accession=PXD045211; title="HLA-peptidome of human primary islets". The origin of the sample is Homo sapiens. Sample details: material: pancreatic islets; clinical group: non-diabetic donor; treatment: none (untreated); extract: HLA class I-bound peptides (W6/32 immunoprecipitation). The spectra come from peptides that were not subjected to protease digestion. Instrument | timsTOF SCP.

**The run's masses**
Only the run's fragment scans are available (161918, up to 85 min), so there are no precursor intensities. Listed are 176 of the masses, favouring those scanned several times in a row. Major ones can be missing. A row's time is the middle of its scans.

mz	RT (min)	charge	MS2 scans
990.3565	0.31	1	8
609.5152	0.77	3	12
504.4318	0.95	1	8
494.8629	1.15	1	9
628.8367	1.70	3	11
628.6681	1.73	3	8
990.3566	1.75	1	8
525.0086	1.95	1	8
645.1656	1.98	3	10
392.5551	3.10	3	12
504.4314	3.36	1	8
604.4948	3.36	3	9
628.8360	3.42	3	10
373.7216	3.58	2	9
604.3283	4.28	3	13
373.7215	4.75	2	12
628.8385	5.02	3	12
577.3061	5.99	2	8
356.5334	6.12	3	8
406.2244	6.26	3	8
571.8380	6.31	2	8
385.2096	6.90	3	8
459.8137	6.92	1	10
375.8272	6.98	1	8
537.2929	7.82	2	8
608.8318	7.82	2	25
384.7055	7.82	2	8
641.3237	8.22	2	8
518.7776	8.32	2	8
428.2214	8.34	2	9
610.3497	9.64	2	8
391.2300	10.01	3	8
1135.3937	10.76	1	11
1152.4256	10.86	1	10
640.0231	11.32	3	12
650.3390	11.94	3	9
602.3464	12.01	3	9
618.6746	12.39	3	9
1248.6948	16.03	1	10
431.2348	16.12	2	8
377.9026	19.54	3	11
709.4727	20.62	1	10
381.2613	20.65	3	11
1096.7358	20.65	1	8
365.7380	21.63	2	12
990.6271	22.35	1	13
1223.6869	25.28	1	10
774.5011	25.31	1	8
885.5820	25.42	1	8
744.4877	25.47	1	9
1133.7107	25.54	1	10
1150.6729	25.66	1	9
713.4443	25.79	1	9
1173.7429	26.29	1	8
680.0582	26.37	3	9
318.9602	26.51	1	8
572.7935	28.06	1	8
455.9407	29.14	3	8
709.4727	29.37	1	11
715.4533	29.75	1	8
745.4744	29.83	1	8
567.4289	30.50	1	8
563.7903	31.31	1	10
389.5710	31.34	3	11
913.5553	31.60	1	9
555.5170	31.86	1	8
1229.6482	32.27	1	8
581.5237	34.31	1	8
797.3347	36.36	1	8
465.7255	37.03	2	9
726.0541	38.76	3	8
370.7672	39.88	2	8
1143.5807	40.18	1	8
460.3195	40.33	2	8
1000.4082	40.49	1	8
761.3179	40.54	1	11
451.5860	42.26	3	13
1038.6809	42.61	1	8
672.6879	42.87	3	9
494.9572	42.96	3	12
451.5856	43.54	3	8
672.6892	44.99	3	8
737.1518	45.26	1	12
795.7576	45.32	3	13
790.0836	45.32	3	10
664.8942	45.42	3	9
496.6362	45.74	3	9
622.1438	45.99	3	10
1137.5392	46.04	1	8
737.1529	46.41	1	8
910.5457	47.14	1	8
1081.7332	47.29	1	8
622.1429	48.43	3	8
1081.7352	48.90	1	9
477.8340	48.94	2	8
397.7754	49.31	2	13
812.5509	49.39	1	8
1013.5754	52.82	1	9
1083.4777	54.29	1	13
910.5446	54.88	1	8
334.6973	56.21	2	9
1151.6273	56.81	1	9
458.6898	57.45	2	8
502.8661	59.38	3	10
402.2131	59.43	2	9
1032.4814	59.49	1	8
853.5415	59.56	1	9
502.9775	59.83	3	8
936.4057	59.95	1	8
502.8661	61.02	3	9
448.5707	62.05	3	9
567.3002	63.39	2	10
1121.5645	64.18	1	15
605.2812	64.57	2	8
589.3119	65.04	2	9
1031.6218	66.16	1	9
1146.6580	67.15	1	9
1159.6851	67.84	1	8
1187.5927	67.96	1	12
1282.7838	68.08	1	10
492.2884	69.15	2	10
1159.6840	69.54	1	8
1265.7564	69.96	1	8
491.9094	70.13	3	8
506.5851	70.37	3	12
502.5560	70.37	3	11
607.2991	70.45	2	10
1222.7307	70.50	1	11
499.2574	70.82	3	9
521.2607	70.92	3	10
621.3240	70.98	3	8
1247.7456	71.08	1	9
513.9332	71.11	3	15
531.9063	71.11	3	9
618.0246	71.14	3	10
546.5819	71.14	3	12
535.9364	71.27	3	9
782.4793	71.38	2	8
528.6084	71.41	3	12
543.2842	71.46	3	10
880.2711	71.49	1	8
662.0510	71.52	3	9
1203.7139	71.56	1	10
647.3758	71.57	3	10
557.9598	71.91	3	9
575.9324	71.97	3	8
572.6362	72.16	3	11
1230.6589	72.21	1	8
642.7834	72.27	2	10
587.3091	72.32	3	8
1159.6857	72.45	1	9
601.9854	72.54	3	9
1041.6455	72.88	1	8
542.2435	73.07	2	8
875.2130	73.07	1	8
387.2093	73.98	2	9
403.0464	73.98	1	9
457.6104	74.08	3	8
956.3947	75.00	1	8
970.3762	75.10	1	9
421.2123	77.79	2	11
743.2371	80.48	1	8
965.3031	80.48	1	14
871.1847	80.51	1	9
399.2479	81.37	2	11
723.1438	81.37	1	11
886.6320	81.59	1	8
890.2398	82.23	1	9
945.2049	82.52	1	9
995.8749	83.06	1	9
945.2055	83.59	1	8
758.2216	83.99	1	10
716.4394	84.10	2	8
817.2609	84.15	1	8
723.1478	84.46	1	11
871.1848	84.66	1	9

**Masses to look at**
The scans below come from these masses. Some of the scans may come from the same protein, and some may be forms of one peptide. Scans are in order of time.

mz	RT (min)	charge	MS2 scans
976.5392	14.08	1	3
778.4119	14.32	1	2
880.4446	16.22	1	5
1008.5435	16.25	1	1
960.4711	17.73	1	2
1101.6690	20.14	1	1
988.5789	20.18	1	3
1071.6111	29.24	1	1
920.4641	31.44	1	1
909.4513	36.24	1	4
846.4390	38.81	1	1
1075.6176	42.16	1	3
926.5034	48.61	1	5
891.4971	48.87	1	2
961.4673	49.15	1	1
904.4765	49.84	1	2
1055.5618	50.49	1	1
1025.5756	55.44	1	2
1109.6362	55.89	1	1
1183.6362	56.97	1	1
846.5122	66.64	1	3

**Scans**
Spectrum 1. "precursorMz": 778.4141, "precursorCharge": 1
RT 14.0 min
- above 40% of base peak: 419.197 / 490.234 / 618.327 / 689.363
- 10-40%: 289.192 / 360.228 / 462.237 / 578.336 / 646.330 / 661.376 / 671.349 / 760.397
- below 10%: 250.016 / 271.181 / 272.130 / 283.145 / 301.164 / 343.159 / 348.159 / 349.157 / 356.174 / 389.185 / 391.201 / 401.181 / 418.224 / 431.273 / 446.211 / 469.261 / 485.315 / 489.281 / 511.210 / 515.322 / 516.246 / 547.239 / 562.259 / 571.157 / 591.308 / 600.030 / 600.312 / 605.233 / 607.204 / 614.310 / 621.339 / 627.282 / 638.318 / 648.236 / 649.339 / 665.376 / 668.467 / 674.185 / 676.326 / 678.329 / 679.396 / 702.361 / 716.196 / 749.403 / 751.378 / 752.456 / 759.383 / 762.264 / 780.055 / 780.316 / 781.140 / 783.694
Leading candidate: AEFAAKAA 99%
Source protein: Forkhead box protein K1 (FOXK1, P85037)
Ion assignments:
b7+: 689.363
b4+: 419.197
b5+: 490.234
b6+: 618.327
y6+: 578.336
a5+: 462.237
y3+: 289.192
y4+: 360.228
a7+: 661.376
b3+: 348.159
y3-H2O+: 271.181
a4+: 391.201
b4-H2O+: 401.181
b3+ M+1: 349.157

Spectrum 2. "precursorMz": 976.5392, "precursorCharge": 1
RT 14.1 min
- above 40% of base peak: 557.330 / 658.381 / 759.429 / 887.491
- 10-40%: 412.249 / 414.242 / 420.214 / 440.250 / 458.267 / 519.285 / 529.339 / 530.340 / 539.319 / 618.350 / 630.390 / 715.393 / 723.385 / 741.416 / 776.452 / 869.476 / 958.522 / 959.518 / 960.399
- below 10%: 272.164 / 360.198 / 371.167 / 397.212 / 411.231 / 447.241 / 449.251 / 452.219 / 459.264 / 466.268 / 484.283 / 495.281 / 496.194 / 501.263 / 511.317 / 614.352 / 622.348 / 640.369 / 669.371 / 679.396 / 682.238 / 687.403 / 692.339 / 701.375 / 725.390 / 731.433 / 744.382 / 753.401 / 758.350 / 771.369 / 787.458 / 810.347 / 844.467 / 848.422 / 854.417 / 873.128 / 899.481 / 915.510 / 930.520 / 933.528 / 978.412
Leading candidate: KETVVTTQA 99%
Source protein: SR-related and CTD-associated factor 8 (SCAF8, Q9UPN6)
Ion assignments:
b8+: 887.491
b5+: 557.330
b7+: 759.429
b6+: 658.381
b4+: 458.267
b5-H2O+: 539.319
precursor-NH3+: 959.518
b7-H2O+: 741.416
y6+: 618.350
b8-H2O+: 869.476
y4+: 420.214
b4-H2O+: 440.250
a5+: 529.339
precursor-H2O+: 958.522
a6+: 630.390
y5+: 519.285
y8+: 848.422
a7+: 731.433
y5-H2O+: 501.263
b6-H2O+: 640.369
b4+ M+1: 459.264
y7-H2O+: 701.375

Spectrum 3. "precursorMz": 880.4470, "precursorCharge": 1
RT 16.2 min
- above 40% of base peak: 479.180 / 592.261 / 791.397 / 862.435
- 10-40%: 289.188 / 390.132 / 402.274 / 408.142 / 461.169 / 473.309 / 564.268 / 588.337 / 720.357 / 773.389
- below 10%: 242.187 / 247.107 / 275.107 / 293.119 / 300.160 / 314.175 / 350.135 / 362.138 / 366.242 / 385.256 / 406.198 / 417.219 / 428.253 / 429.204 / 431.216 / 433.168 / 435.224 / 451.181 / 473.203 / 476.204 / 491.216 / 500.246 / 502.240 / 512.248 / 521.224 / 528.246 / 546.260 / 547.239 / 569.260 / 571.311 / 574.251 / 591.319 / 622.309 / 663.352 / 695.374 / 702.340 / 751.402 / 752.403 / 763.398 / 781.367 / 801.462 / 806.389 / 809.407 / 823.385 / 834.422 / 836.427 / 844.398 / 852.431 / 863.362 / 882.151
Leading candidate: EYDALKAA 99%
Source protein: Leucine-rich repeat-containing protein 59 (LRRC59, Q96AG4)
Ion assignments:
b7+: 791.397
b5+: 592.261
b4+: 479.180
precursor-H2O+: 862.435
a5+: 564.268
b6+: 720.357
b4-H2O+: 461.169
b3+: 408.142
y3+: 289.188
y4+: 402.274
y5+: 473.309
b7-H2O+: 773.389
y6+: 588.337
a7+: 763.398
b5-H2O+: 574.251
a4+: 451.181
YDA internal: 350.135
DALK internal: 428.253
LK internal: 242.187
y7+: 751.402
DAL internal: 300.160
y6-NH3+: 571.311

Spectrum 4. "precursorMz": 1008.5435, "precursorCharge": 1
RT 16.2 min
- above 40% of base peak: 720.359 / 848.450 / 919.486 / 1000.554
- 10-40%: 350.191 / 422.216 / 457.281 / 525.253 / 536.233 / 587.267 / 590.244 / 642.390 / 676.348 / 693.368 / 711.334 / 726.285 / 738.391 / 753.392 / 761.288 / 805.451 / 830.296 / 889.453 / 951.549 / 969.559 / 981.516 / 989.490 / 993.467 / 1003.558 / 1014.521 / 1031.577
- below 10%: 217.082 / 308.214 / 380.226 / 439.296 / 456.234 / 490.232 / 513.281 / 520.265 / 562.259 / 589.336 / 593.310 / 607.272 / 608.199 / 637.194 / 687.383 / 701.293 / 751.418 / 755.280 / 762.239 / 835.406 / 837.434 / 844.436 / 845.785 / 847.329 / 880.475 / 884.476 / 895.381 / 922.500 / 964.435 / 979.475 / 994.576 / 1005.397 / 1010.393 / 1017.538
Relative to scan 3, this peptide measures about 128.10 Da heavier. Moved by the same mass: scan 3's b3+ to 536.233 (b4+ here), b4+ to 607.272 (b5+ here), b5+ to 720.359 (b6+ here), b6+ to 848.450 (b7+ here), b7+ to 919.486 (b8+ here).
Leading candidate: KEYDALKAA 95%
Source protein: Leucine-rich repeat-containing protein 59 (LRRC59, Q96AG4)
Ion assignments:
b6+: 720.359
b7+: 848.450
b8+: 919.486
b4+: 536.233
b5-NH3+: 590.244
b5+: 607.272

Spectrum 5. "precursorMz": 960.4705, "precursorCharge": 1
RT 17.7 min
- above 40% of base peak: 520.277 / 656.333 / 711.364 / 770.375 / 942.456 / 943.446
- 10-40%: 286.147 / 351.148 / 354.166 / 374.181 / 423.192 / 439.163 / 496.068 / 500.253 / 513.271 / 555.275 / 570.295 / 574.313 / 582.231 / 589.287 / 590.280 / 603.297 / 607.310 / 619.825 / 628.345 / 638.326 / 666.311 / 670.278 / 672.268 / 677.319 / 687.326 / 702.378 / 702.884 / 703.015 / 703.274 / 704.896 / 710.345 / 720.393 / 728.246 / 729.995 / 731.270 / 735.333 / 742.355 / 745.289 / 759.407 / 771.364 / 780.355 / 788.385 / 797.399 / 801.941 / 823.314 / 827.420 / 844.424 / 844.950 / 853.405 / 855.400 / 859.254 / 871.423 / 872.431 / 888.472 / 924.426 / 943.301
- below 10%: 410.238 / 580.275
Leading candidate: (pyro)-QELSKSNTA 99%
Source protein: Protein enabled homolog (ENAH, Q8N8S7)
Ion assignments:
precursor-NH3+: 943.446
y5+: 520.277
b6+: 656.333
b7+: 770.375
precursor-H2O+: 942.456
y6+: 607.310
y7+: 720.393
b6-H2O+: 638.326
y6-NH3+: 590.280
b8-H2O+: 853.405
b4-H2O+: 423.192
y7-H2O+: 702.378
b8+: 871.423
b3+: 354.166

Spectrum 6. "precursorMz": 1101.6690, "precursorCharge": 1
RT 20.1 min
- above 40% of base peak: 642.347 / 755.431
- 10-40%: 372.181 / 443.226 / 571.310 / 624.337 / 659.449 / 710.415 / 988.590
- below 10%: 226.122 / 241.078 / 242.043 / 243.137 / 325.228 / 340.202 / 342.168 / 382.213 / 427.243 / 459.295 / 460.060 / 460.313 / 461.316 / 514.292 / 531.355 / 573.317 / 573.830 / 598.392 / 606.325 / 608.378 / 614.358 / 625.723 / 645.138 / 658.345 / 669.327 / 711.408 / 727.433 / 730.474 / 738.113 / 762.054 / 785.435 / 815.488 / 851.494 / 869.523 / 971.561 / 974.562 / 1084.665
Leading candidate: IEEAKAIISK 99%
Source protein: Cilia- and flagella-associated protein 298 (CFAP298, P57076)
Ion assignments:
b6+: 642.347
b7+: 755.431
b6-H2O+: 624.337
b5+: 571.310
b4+: 443.226
b3+: 372.181
y6+: 659.449
y9+: 988.590
y7+: 730.474
y5+: 531.355
a6+: 614.358
a7+: 727.433
b2+: 243.137
precursor-NH3+: 1084.665
y9-NH3+: 971.561
b8-NH3+: 851.494
y4+: 460.313

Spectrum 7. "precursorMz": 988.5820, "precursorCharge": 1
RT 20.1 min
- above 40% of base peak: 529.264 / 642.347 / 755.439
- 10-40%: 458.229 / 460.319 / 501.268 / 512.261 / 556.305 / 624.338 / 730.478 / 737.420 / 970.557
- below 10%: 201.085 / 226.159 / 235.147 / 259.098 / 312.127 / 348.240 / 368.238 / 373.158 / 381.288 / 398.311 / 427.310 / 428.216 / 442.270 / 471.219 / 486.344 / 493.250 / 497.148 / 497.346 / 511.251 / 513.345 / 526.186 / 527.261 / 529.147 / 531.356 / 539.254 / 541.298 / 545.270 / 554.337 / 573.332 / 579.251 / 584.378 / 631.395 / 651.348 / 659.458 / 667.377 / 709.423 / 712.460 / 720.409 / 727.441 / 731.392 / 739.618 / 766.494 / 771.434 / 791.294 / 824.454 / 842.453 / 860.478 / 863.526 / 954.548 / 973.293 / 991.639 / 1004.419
Compared with scan 6, this peptide measures about 113.09 Da lighter. Shared peaks include scan 6's y4+, y5+, y6+ and y7+. Shifted by that mass: that scan's b3+ to 259.098 (b2+ here), b5+ to 458.229 (b4+ here), b6+ to 529.264 (b5+ here), b7+ to 642.347 (b6+ here).
Leading candidate: EEAKAIISK 99%
Source protein: Cilia- and flagella-associated protein 298 (CFAP298, P57076)
Ion assignments:
b6+: 642.347
b7+: 755.439
b5+: 529.264
b4+: 458.229
precursor-H2O+: 970.557
b7-H2O+: 737.420
a5+: 501.268
y4+: 460.319
y7+: 730.478
b6-H2O+: 624.338
y5-H2O+: 513.345
y5+: 531.356
b5-H2O+: 511.251
a7+: 727.441
y7-H2O+: 712.460
b2+: 259.098
b8+: 842.453
y6+: 659.458
EA internal: 201.085
b8-H2O+: 824.454

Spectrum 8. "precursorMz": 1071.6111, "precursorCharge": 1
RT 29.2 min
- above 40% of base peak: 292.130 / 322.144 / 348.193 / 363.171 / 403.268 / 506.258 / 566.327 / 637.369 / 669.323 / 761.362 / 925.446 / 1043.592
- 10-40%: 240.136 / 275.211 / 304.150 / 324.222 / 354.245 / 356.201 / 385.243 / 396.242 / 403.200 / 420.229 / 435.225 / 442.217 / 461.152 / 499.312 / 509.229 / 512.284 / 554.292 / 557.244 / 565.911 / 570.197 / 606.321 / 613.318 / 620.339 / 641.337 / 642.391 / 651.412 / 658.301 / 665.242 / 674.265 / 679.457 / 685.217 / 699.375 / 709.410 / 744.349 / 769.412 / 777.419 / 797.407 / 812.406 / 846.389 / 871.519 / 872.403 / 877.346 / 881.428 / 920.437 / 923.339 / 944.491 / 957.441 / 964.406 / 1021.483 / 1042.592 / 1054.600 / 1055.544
Leading candidate: SSFIAYQKK 90%
Source protein: CD99 antigen (CD99, P14209)
Ion assignments:
b6+: 669.323
y4+: 566.327
y3+: 403.268
b5+: 506.258
y5+: 637.369
SFI internal: 348.193
b3+: 322.144
b8+: 925.446
AYQ internal: 363.171
b7+: 797.407
a6+: 641.337
YQK internal: 420.229
b4+: 435.225
y5-NH3+: 620.339
y2+: 275.211

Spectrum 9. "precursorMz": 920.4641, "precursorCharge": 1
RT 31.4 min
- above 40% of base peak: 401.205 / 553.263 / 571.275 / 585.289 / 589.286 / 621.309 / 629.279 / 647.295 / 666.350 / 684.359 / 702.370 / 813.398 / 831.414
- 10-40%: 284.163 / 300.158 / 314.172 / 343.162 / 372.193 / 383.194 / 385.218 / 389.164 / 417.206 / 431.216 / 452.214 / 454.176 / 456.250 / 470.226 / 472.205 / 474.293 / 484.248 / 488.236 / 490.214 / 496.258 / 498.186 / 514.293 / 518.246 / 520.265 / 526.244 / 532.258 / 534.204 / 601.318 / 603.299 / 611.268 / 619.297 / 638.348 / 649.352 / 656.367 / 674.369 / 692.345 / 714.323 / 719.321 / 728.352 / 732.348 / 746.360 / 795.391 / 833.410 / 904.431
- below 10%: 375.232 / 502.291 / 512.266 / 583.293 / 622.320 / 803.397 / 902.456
Leading candidate: AEVTSTLEA 99%
Source protein: HEAT repeat-containing protein 1 (HEATR1, Q9H583)
Ion assignments:
b7-H2O+: 684.359
b6-H2O+: 571.275
b7+: 702.370
b6+: 589.286
b4+: 401.205
b8+: 831.414
b8-H2O+: 813.398
y6+: 621.309
b5-H2O+: 470.226
y5+: 520.265
b5+: 488.236
a7+: 674.369
y6-H2O+: 603.299
STLE internal: 431.216
b4-H2O+: 383.194
b3+: 300.158
EVTS internal: 417.206
y3-H2O+: 314.172
y6+ M+1: 622.320
precursor-H2O+: 902.456

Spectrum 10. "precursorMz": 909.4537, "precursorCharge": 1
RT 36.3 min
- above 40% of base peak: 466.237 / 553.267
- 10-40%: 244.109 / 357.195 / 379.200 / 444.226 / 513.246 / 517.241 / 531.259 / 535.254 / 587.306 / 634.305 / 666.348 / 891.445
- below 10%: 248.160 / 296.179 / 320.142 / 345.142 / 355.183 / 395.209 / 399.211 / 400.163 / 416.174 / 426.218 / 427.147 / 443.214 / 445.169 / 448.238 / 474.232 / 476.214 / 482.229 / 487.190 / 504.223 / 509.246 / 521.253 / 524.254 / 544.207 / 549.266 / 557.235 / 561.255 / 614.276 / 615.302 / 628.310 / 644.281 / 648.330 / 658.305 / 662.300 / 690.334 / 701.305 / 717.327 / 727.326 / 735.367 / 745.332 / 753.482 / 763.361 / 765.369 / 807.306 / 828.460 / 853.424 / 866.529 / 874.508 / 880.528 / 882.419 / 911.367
Leading candidate: GWLSSMTK 99%
Source protein: Conserved oligomeric Golgi complex subunit 1 (COG1, Q8WTW3)
Ion assignments:
y5+: 553.267
y4+: 466.237
y6+: 666.348
b5-H2O+: 513.246
precursor-H2O+: 891.445
y3+: 379.200
b3+: 357.195
a6+: 634.305
b4+: 444.226
b2+: 244.109
y5-H2O+: 535.254
b5+: 531.259
y2+: 248.160
b6-H2O+: 644.281
b6+: 662.300
y6-H2O+: 648.330
b4-H2O+: 426.218
b7-H2O+: 745.332
b7+: 763.361
WLSS internal: 474.232

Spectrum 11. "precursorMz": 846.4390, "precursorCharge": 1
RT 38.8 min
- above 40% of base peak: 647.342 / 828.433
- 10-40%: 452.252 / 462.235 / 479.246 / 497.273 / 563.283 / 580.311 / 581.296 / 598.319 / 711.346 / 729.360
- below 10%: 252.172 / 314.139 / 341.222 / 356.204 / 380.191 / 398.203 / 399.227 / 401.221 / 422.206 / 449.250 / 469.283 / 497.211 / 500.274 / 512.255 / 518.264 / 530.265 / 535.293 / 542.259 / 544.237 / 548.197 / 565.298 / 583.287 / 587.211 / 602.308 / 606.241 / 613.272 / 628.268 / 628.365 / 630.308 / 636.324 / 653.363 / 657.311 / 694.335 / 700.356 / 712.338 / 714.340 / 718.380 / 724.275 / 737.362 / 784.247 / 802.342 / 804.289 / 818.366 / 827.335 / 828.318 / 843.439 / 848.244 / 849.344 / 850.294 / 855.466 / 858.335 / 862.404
Leading candidate: QAPTVTMV 99%
Source protein: Forkhead box protein K1 (FOXK1, P85037)
Ion assignments:
y6+: 647.342
precursor-H2O+: 828.433
b6-NH3+: 581.296
b5+: 497.273
b7+: 729.360
b7-H2O+: 711.346
b6+: 598.319
b6-H2O+: 580.311
a5+: 469.283
PTVTM internal: 530.265
b4+: 398.203
y7+: 718.380
b4-H2O+: 380.191
PTVT internal: 399.227
b7-NH3+: 712.338

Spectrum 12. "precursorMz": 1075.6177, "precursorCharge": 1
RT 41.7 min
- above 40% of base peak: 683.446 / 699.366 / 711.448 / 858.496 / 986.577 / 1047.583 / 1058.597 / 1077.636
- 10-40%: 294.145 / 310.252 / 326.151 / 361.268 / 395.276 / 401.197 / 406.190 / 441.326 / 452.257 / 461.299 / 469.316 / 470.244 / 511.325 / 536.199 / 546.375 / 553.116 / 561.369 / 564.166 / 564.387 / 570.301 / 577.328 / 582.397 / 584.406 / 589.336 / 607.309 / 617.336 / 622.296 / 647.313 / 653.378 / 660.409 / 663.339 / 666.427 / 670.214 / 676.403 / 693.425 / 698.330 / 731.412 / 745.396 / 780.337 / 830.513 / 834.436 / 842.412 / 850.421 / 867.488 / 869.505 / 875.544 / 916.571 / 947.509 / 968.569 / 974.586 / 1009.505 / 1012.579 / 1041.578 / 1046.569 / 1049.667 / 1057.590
Leading candidate: KLGLGLEFQA 99%
Source protein: Non-selective voltage-gated ion channel VDAC1 (VDAC1, P21796)
Ion assignments:
b9+: 986.577
a7+: 683.446
b7+: 711.448
precursor-NH3+: 1058.597
b8+: 858.496
b6+: 582.397
a8+: 830.513
y8+: 834.436
y9+: 947.509
b7-H2O+: 693.425
b5+: 469.316
y6-NH3+: 647.313
y5+: 607.309
precursor-H2O+: 1057.590
b9-H2O+: 968.569
b6-H2O+: 564.387

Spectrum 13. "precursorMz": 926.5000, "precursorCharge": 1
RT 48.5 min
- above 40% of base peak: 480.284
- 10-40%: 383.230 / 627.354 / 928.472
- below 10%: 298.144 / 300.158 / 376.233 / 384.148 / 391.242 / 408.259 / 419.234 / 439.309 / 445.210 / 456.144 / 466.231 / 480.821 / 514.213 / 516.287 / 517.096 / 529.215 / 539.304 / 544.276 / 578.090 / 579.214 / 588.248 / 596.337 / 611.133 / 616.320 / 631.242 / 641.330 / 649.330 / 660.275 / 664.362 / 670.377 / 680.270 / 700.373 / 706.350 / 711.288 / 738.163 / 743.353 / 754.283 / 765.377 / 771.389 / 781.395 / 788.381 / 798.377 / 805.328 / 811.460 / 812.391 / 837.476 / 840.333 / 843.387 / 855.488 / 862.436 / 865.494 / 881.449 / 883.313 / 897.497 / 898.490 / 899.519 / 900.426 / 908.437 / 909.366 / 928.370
Leading candidate: AEVFPPPVA 98%
Source protein: SR-related and CTD-associated factor 8 (SCAF8, Q9UPN6)
Ion assignments:
y5+: 480.284
y4+: 383.230
y6+: 627.354
b5+: 544.276
b6+: 641.330
PPPV internal: 391.242
b3+: 300.158
a5+: 516.287

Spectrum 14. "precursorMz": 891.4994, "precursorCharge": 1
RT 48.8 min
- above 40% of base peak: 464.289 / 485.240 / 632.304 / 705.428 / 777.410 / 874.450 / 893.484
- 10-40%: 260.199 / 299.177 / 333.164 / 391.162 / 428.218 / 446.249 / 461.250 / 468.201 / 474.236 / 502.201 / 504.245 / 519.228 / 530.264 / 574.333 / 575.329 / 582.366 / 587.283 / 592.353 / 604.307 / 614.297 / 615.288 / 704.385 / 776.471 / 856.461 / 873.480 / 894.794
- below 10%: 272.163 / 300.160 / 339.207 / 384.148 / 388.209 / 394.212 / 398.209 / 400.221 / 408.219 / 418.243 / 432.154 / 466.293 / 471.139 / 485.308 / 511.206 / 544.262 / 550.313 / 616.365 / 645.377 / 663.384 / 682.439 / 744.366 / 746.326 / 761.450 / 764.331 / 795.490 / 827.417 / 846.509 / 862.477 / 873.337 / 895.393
Leading candidate: DALQGFKI 80%; or LDAQGFLK 15%
Source protein: U2 small nuclear ribonucleoprotein B'' (SNRPB2, P08579) (or a close relative), if the peptide is right
Ion assignments (top candidate):
b6+: 632.304
b5+: 485.240
y4+: 464.289
y6+: 705.428
y5+: 592.353
y5-NH3+: 575.329
a6+: 604.307
y7+: 776.471
b4+: 428.218
b6-H2O+: 614.297
precursor-H2O+: 873.480
LQGF internal: 446.249
QGFK internal: 461.250
y2+: 260.199
QGF internal: 333.164
LQG internal: 299.177
b6-NH3+: 615.288
a3+: 272.163
a4+: 400.221
b3+: 300.160

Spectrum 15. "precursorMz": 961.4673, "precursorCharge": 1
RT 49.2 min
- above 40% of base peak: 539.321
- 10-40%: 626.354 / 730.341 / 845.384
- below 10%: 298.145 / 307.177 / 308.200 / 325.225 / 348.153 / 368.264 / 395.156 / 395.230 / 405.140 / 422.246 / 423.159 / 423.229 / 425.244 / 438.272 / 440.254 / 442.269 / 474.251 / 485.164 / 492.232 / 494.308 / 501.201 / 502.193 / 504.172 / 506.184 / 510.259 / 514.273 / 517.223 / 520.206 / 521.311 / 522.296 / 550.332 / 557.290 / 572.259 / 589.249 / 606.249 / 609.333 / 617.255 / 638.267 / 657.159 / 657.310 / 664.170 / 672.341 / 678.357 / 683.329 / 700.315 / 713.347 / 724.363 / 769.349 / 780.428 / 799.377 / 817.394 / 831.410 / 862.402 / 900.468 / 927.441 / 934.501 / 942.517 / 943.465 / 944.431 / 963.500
Leading candidate: DGYSPPLNV 99%
Source protein: SAGA-associated factor 29 (SGF29, Q96ES7)
Ion assignments:
y5+: 539.321
b7+: 730.341
y6+: 626.354
PPLN internal: 422.246
b5-H2O+: 502.193
y4+: 442.269
b4-H2O+: 405.140
y5-NH3+: 522.296
precursor-NH3+: 944.431
b4+: 423.159
PPL internal: 308.200
SPPL internal: 395.230
precursor-H2O+: 943.465
b6+: 617.255
b5+: 520.206
y6-NH3+: 609.333
YSP internal: 348.153
y4-NH3+: 425.244
a4+: 395.156

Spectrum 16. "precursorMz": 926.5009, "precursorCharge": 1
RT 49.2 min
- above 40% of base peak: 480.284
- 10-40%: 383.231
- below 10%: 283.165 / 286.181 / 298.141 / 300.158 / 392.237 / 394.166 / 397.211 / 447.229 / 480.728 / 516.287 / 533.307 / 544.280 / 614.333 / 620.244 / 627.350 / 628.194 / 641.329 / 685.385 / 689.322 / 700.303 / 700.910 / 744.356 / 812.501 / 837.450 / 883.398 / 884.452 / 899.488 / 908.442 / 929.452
The same precursor as scan 13. Shared peaks include scan 13's b3+, b5+, b6+, y4+, y5+ and y6+.
Leading candidate: AEVFPPPVA 99%
Source protein: SR-related and CTD-associated factor 8 (SCAF8, Q9UPN6)
Ion assignments:
y5+: 480.284
y4+: 383.231
b5+: 544.280
y6+: 627.350
b6+: 641.329
b3+: 300.158
a5+: 516.287
b4+: 447.229
b8+: 837.450
y3+: 286.181

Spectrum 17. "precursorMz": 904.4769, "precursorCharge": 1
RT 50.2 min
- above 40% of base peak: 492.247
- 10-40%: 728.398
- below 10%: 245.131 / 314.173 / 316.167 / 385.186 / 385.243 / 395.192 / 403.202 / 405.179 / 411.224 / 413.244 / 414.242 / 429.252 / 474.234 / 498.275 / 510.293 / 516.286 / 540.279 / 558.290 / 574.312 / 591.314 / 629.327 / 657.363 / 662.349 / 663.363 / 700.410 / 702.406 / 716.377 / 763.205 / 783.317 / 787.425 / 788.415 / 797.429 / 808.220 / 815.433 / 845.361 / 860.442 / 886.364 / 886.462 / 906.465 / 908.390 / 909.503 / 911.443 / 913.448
Leading candidate: LEAVPFASA 99%
Source protein: Complement component C1q receptor (CD93, Q9NPY3)
Ion assignments:
y5+: 492.247
b7+: 728.398
PFAS internal: 403.202
b3+: 314.173
b4+: 413.244
b8+: 815.433
b6+: 657.363
a4+: 385.243
PFA internal: 316.167
y6+: 591.314
y5-H2O+: 474.234
a7+: 700.410
y4+: 395.192
b5+: 510.293
precursor-H2O+: 886.462
b8-H2O+: 797.429
b4+ M+1: 414.242
PF internal: 245.131
y7+: 662.349

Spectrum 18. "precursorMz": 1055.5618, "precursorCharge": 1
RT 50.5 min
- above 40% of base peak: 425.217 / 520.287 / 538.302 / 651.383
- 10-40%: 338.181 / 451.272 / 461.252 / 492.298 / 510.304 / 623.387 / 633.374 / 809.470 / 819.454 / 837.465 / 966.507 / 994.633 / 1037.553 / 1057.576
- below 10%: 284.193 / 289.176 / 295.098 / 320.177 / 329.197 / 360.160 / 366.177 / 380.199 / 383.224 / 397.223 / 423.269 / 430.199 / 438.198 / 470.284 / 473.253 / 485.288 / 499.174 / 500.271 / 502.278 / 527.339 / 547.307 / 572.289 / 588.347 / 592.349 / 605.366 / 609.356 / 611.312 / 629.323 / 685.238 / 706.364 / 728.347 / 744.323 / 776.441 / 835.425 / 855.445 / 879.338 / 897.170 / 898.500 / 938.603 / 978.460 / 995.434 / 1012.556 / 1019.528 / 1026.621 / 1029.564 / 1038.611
Leading candidate: SLHSLLWEA 99%
Source protein: Disabled homolog 2-interacting protein (DAB2IP, Q5VWQ8)
Ion assignments:
b6+: 651.383
b5-H2O+: 520.287
b5+: 538.302
b4+: 425.217
a5+: 510.304
a6+: 623.387
b3+: 338.181
LHSL internal: 451.272
a7+: 809.470
b7+: 837.465
b6-H2O+: 633.374
b8+: 966.507
precursor-H2O+: 1037.553
b7-H2O+: 819.454
y7+: 855.445
a4+: 397.223

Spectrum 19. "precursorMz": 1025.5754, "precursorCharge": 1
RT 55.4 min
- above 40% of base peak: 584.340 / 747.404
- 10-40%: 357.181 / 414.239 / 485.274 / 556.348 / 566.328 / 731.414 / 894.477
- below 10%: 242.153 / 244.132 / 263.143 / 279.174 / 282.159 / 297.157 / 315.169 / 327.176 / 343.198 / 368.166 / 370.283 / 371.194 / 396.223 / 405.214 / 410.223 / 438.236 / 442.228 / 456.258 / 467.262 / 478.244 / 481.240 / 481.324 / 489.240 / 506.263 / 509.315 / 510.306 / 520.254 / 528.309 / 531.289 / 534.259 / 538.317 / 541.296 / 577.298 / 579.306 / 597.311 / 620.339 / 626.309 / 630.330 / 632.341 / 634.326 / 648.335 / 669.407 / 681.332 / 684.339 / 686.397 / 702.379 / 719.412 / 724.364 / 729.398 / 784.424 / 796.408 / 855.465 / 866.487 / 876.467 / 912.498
Leading candidate: GLADKVYFL 99%
Source protein: Multifunctional protein CAD (CAD, P27708)
Ion assignments:
b6+: 584.340
b7+: 747.404
b5+: 485.274
b6-H2O+: 566.328
a6+: 556.348
b4+: 357.181
b8+: 894.477
ADKV internal: 414.239
a7+: 719.412
DK internal: 244.132
y5+: 669.407
ADK internal: 315.169
a8+: 866.487
b5-H2O+: 467.262
y4+: 541.296
b7-H2O+: 729.398
y7+: 855.465
y6+: 784.424
DKVY internal: 506.263
DKV internal: 343.198
y3+: 442.228
b8-H2O+: 876.467
VY internal: 263.143
b3+: 242.153
y2+: 279.174

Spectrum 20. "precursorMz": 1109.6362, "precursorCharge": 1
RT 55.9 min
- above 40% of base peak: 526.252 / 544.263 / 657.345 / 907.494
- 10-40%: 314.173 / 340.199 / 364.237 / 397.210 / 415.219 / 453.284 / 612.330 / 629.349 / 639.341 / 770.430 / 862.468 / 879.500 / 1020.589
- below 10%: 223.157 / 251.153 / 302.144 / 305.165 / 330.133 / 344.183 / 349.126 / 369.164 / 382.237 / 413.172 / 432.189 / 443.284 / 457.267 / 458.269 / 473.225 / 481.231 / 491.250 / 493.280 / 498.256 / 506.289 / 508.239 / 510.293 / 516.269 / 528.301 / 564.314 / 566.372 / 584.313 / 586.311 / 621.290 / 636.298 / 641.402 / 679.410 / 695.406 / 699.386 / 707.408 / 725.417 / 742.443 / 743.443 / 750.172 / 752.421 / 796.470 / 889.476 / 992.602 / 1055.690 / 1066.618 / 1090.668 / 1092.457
Leading candidate: AEITELIHIA 99%
Source protein: All trans-polyprenyl-diphosphate synthase PDSS2 (PDSS2, Q86YH6)
Ion assignments:
b8+: 907.494
b6+: 657.345
b5+: 544.263
b5-H2O+: 526.252
y3+: 340.199
b7+: 770.430
b9+: 1020.589
b6-H2O+: 639.341
a6+: 629.349
y4+: 453.284
a8+: 879.500
LIH internal: 364.237
b4+: 415.219
b3+: 314.173
IH internal: 251.153
y5+: 566.372
y7+: 796.470
y6+: 695.406
ELIH internal: 493.280
EIT internal: 344.183
EITE internal: 473.225
ITEL internal: 457.267
a5+: 516.269
a7+: 742.443
b7-H2O+: 752.421
b8-H2O+: 889.476
IH-CO internal: 223.157

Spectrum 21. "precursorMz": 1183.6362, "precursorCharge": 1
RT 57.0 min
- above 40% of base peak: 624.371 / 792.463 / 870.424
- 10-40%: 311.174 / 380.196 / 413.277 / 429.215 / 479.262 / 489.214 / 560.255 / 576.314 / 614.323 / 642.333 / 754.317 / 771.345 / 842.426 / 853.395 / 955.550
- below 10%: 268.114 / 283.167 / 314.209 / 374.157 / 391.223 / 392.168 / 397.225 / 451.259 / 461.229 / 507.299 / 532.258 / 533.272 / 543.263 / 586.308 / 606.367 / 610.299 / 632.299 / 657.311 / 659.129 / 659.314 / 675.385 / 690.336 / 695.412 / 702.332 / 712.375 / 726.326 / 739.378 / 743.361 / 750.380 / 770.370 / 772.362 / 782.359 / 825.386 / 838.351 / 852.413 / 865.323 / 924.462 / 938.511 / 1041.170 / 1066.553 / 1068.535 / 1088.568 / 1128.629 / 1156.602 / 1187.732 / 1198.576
Leading candidate: MPYPAPNVPVV 99%
Source protein: Protein numb homolog (NUMB, P49757)
Ion assignments:
b8+: 870.424
y6+: 624.371
y8+: 792.463
b5+: 560.255
PYPA internal: 429.215
PNV internal: 311.174
PAPNV internal: 479.262
a8+: 842.426
PAPN internal: 380.196
b7+: 771.345
y4+: 413.277
b4+: 489.214
PAPNVP internal: 576.314
b7-NH3+: 754.317
b8-NH3+: 853.395
a4+: 461.229
y3+: 314.209
PNVPV internal: 507.299
b6+: 657.311
a7+: 743.361
b3+: 392.168
y7+: 695.412
y9-NH3+: 938.511
a5+: 532.258
b10+: 1066.553
b8-H2O+: 852.413

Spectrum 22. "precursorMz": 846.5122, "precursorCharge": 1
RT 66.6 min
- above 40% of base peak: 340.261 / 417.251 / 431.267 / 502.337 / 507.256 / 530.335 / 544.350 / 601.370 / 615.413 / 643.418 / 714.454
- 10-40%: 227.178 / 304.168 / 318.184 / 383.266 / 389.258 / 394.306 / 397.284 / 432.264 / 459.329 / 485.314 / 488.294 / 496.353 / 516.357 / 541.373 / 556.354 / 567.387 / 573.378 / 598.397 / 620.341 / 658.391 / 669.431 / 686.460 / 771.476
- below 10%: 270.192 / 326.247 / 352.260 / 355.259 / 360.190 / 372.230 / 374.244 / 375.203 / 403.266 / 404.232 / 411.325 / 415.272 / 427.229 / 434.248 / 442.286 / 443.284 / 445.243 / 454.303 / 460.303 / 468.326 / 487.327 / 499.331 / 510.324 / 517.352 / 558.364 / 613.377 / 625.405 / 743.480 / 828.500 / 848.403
Leading candidate: LLLFGVAGG 98%
Source protein: Leucine-rich repeat-containing protein 59 (LRRC59, Q96AG4)
Ion assignments:
b6+: 643.418
b7+: 714.454
b5+: 544.350
b3+: 340.261
y6+: 507.256
LLFG internal: 431.267
LFGV internal: 417.251
y7+: 620.341
LFG internal: 318.184
a5+: 516.357
a7+: 686.460
a4+: 459.329
b8+: 771.476
FGV internal: 304.168
LLFG internal M+1: 432.264
b2+: 227.178
precursor-H2O+: 828.500
FGVA internal: 375.203
b6-H2O+: 625.405
a8+: 743.480
b4+: 487.327
a5+ M+1: 517.352
y5+: 360.190
LLF internal: 374.244

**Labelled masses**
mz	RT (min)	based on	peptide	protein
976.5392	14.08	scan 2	KETVVTTQA	SCAF8
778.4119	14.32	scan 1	AEFAAKAA	FOXK1
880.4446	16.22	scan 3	EYDALKAA	LRRC59
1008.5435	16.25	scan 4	KEYDALKAA	LRRC59
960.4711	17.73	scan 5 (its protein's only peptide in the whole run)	(pyro)-QELSKSNTA	ENAH (rests on one peptide)
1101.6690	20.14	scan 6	IEEAKAIISK	CFAP298
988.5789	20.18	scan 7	EEAKAIISK	CFAP298
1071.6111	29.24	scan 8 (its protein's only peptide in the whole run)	SSFIAYQKK	CD99 (rests on one peptide)
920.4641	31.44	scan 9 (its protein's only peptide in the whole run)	AEVTSTLEA	HEATR1 (rests on one peptide)
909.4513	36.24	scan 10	GWLSSMTK	COG1
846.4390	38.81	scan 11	QAPTVTMV	FOXK1
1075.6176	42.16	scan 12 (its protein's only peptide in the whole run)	KLGLGLEFQA	VDAC1 (rests on one peptide)
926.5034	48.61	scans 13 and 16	AEVFPPPVA	SCAF8
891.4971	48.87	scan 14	DALQGFKI (uncertain)	SNRPB2 (or a close relative), if the peptide is right
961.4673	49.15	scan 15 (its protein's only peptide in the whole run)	DGYSPPLNV	SGF29 (rests on one peptide)
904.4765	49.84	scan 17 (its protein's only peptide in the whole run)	LEAVPFASA	CD93 (rests on one peptide)
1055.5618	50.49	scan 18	SLHSLLWEA	DAB2IP
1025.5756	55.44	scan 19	GLADKVYFL	CAD
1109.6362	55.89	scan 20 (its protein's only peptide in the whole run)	AEITELIHIA	PDSS2 (rests on one peptide)
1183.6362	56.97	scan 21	MPYPAPNVPVV	NUMB
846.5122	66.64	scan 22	LLLFGVAGG	LRRC59

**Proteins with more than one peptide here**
- Scans 1 and 11: 2 peptides of Forkhead box protein K1 (FOXK1, P85037). These scans cover residues 280-287 and 518-525 of its 733 residues.
- Scans 2, 13 and 16: 2 peptides of SR-related and CTD-associated factor 8 (SCAF8, Q9UPN6). These scans cover residues 623-639 of its 1271 residues.
- Scans 3, 4 and 22: 3 peptides of Leucine-rich repeat-containing protein 59 (LRRC59, Q96AG4). These scans cover residues 201-209 and 254-262 of its 307 residues.
- Scans 6 and 7: 2 peptides of Cilia- and flagella-associated protein 298 (CFAP298, P57076). These scans cover residues 116-125 of its 290 residues.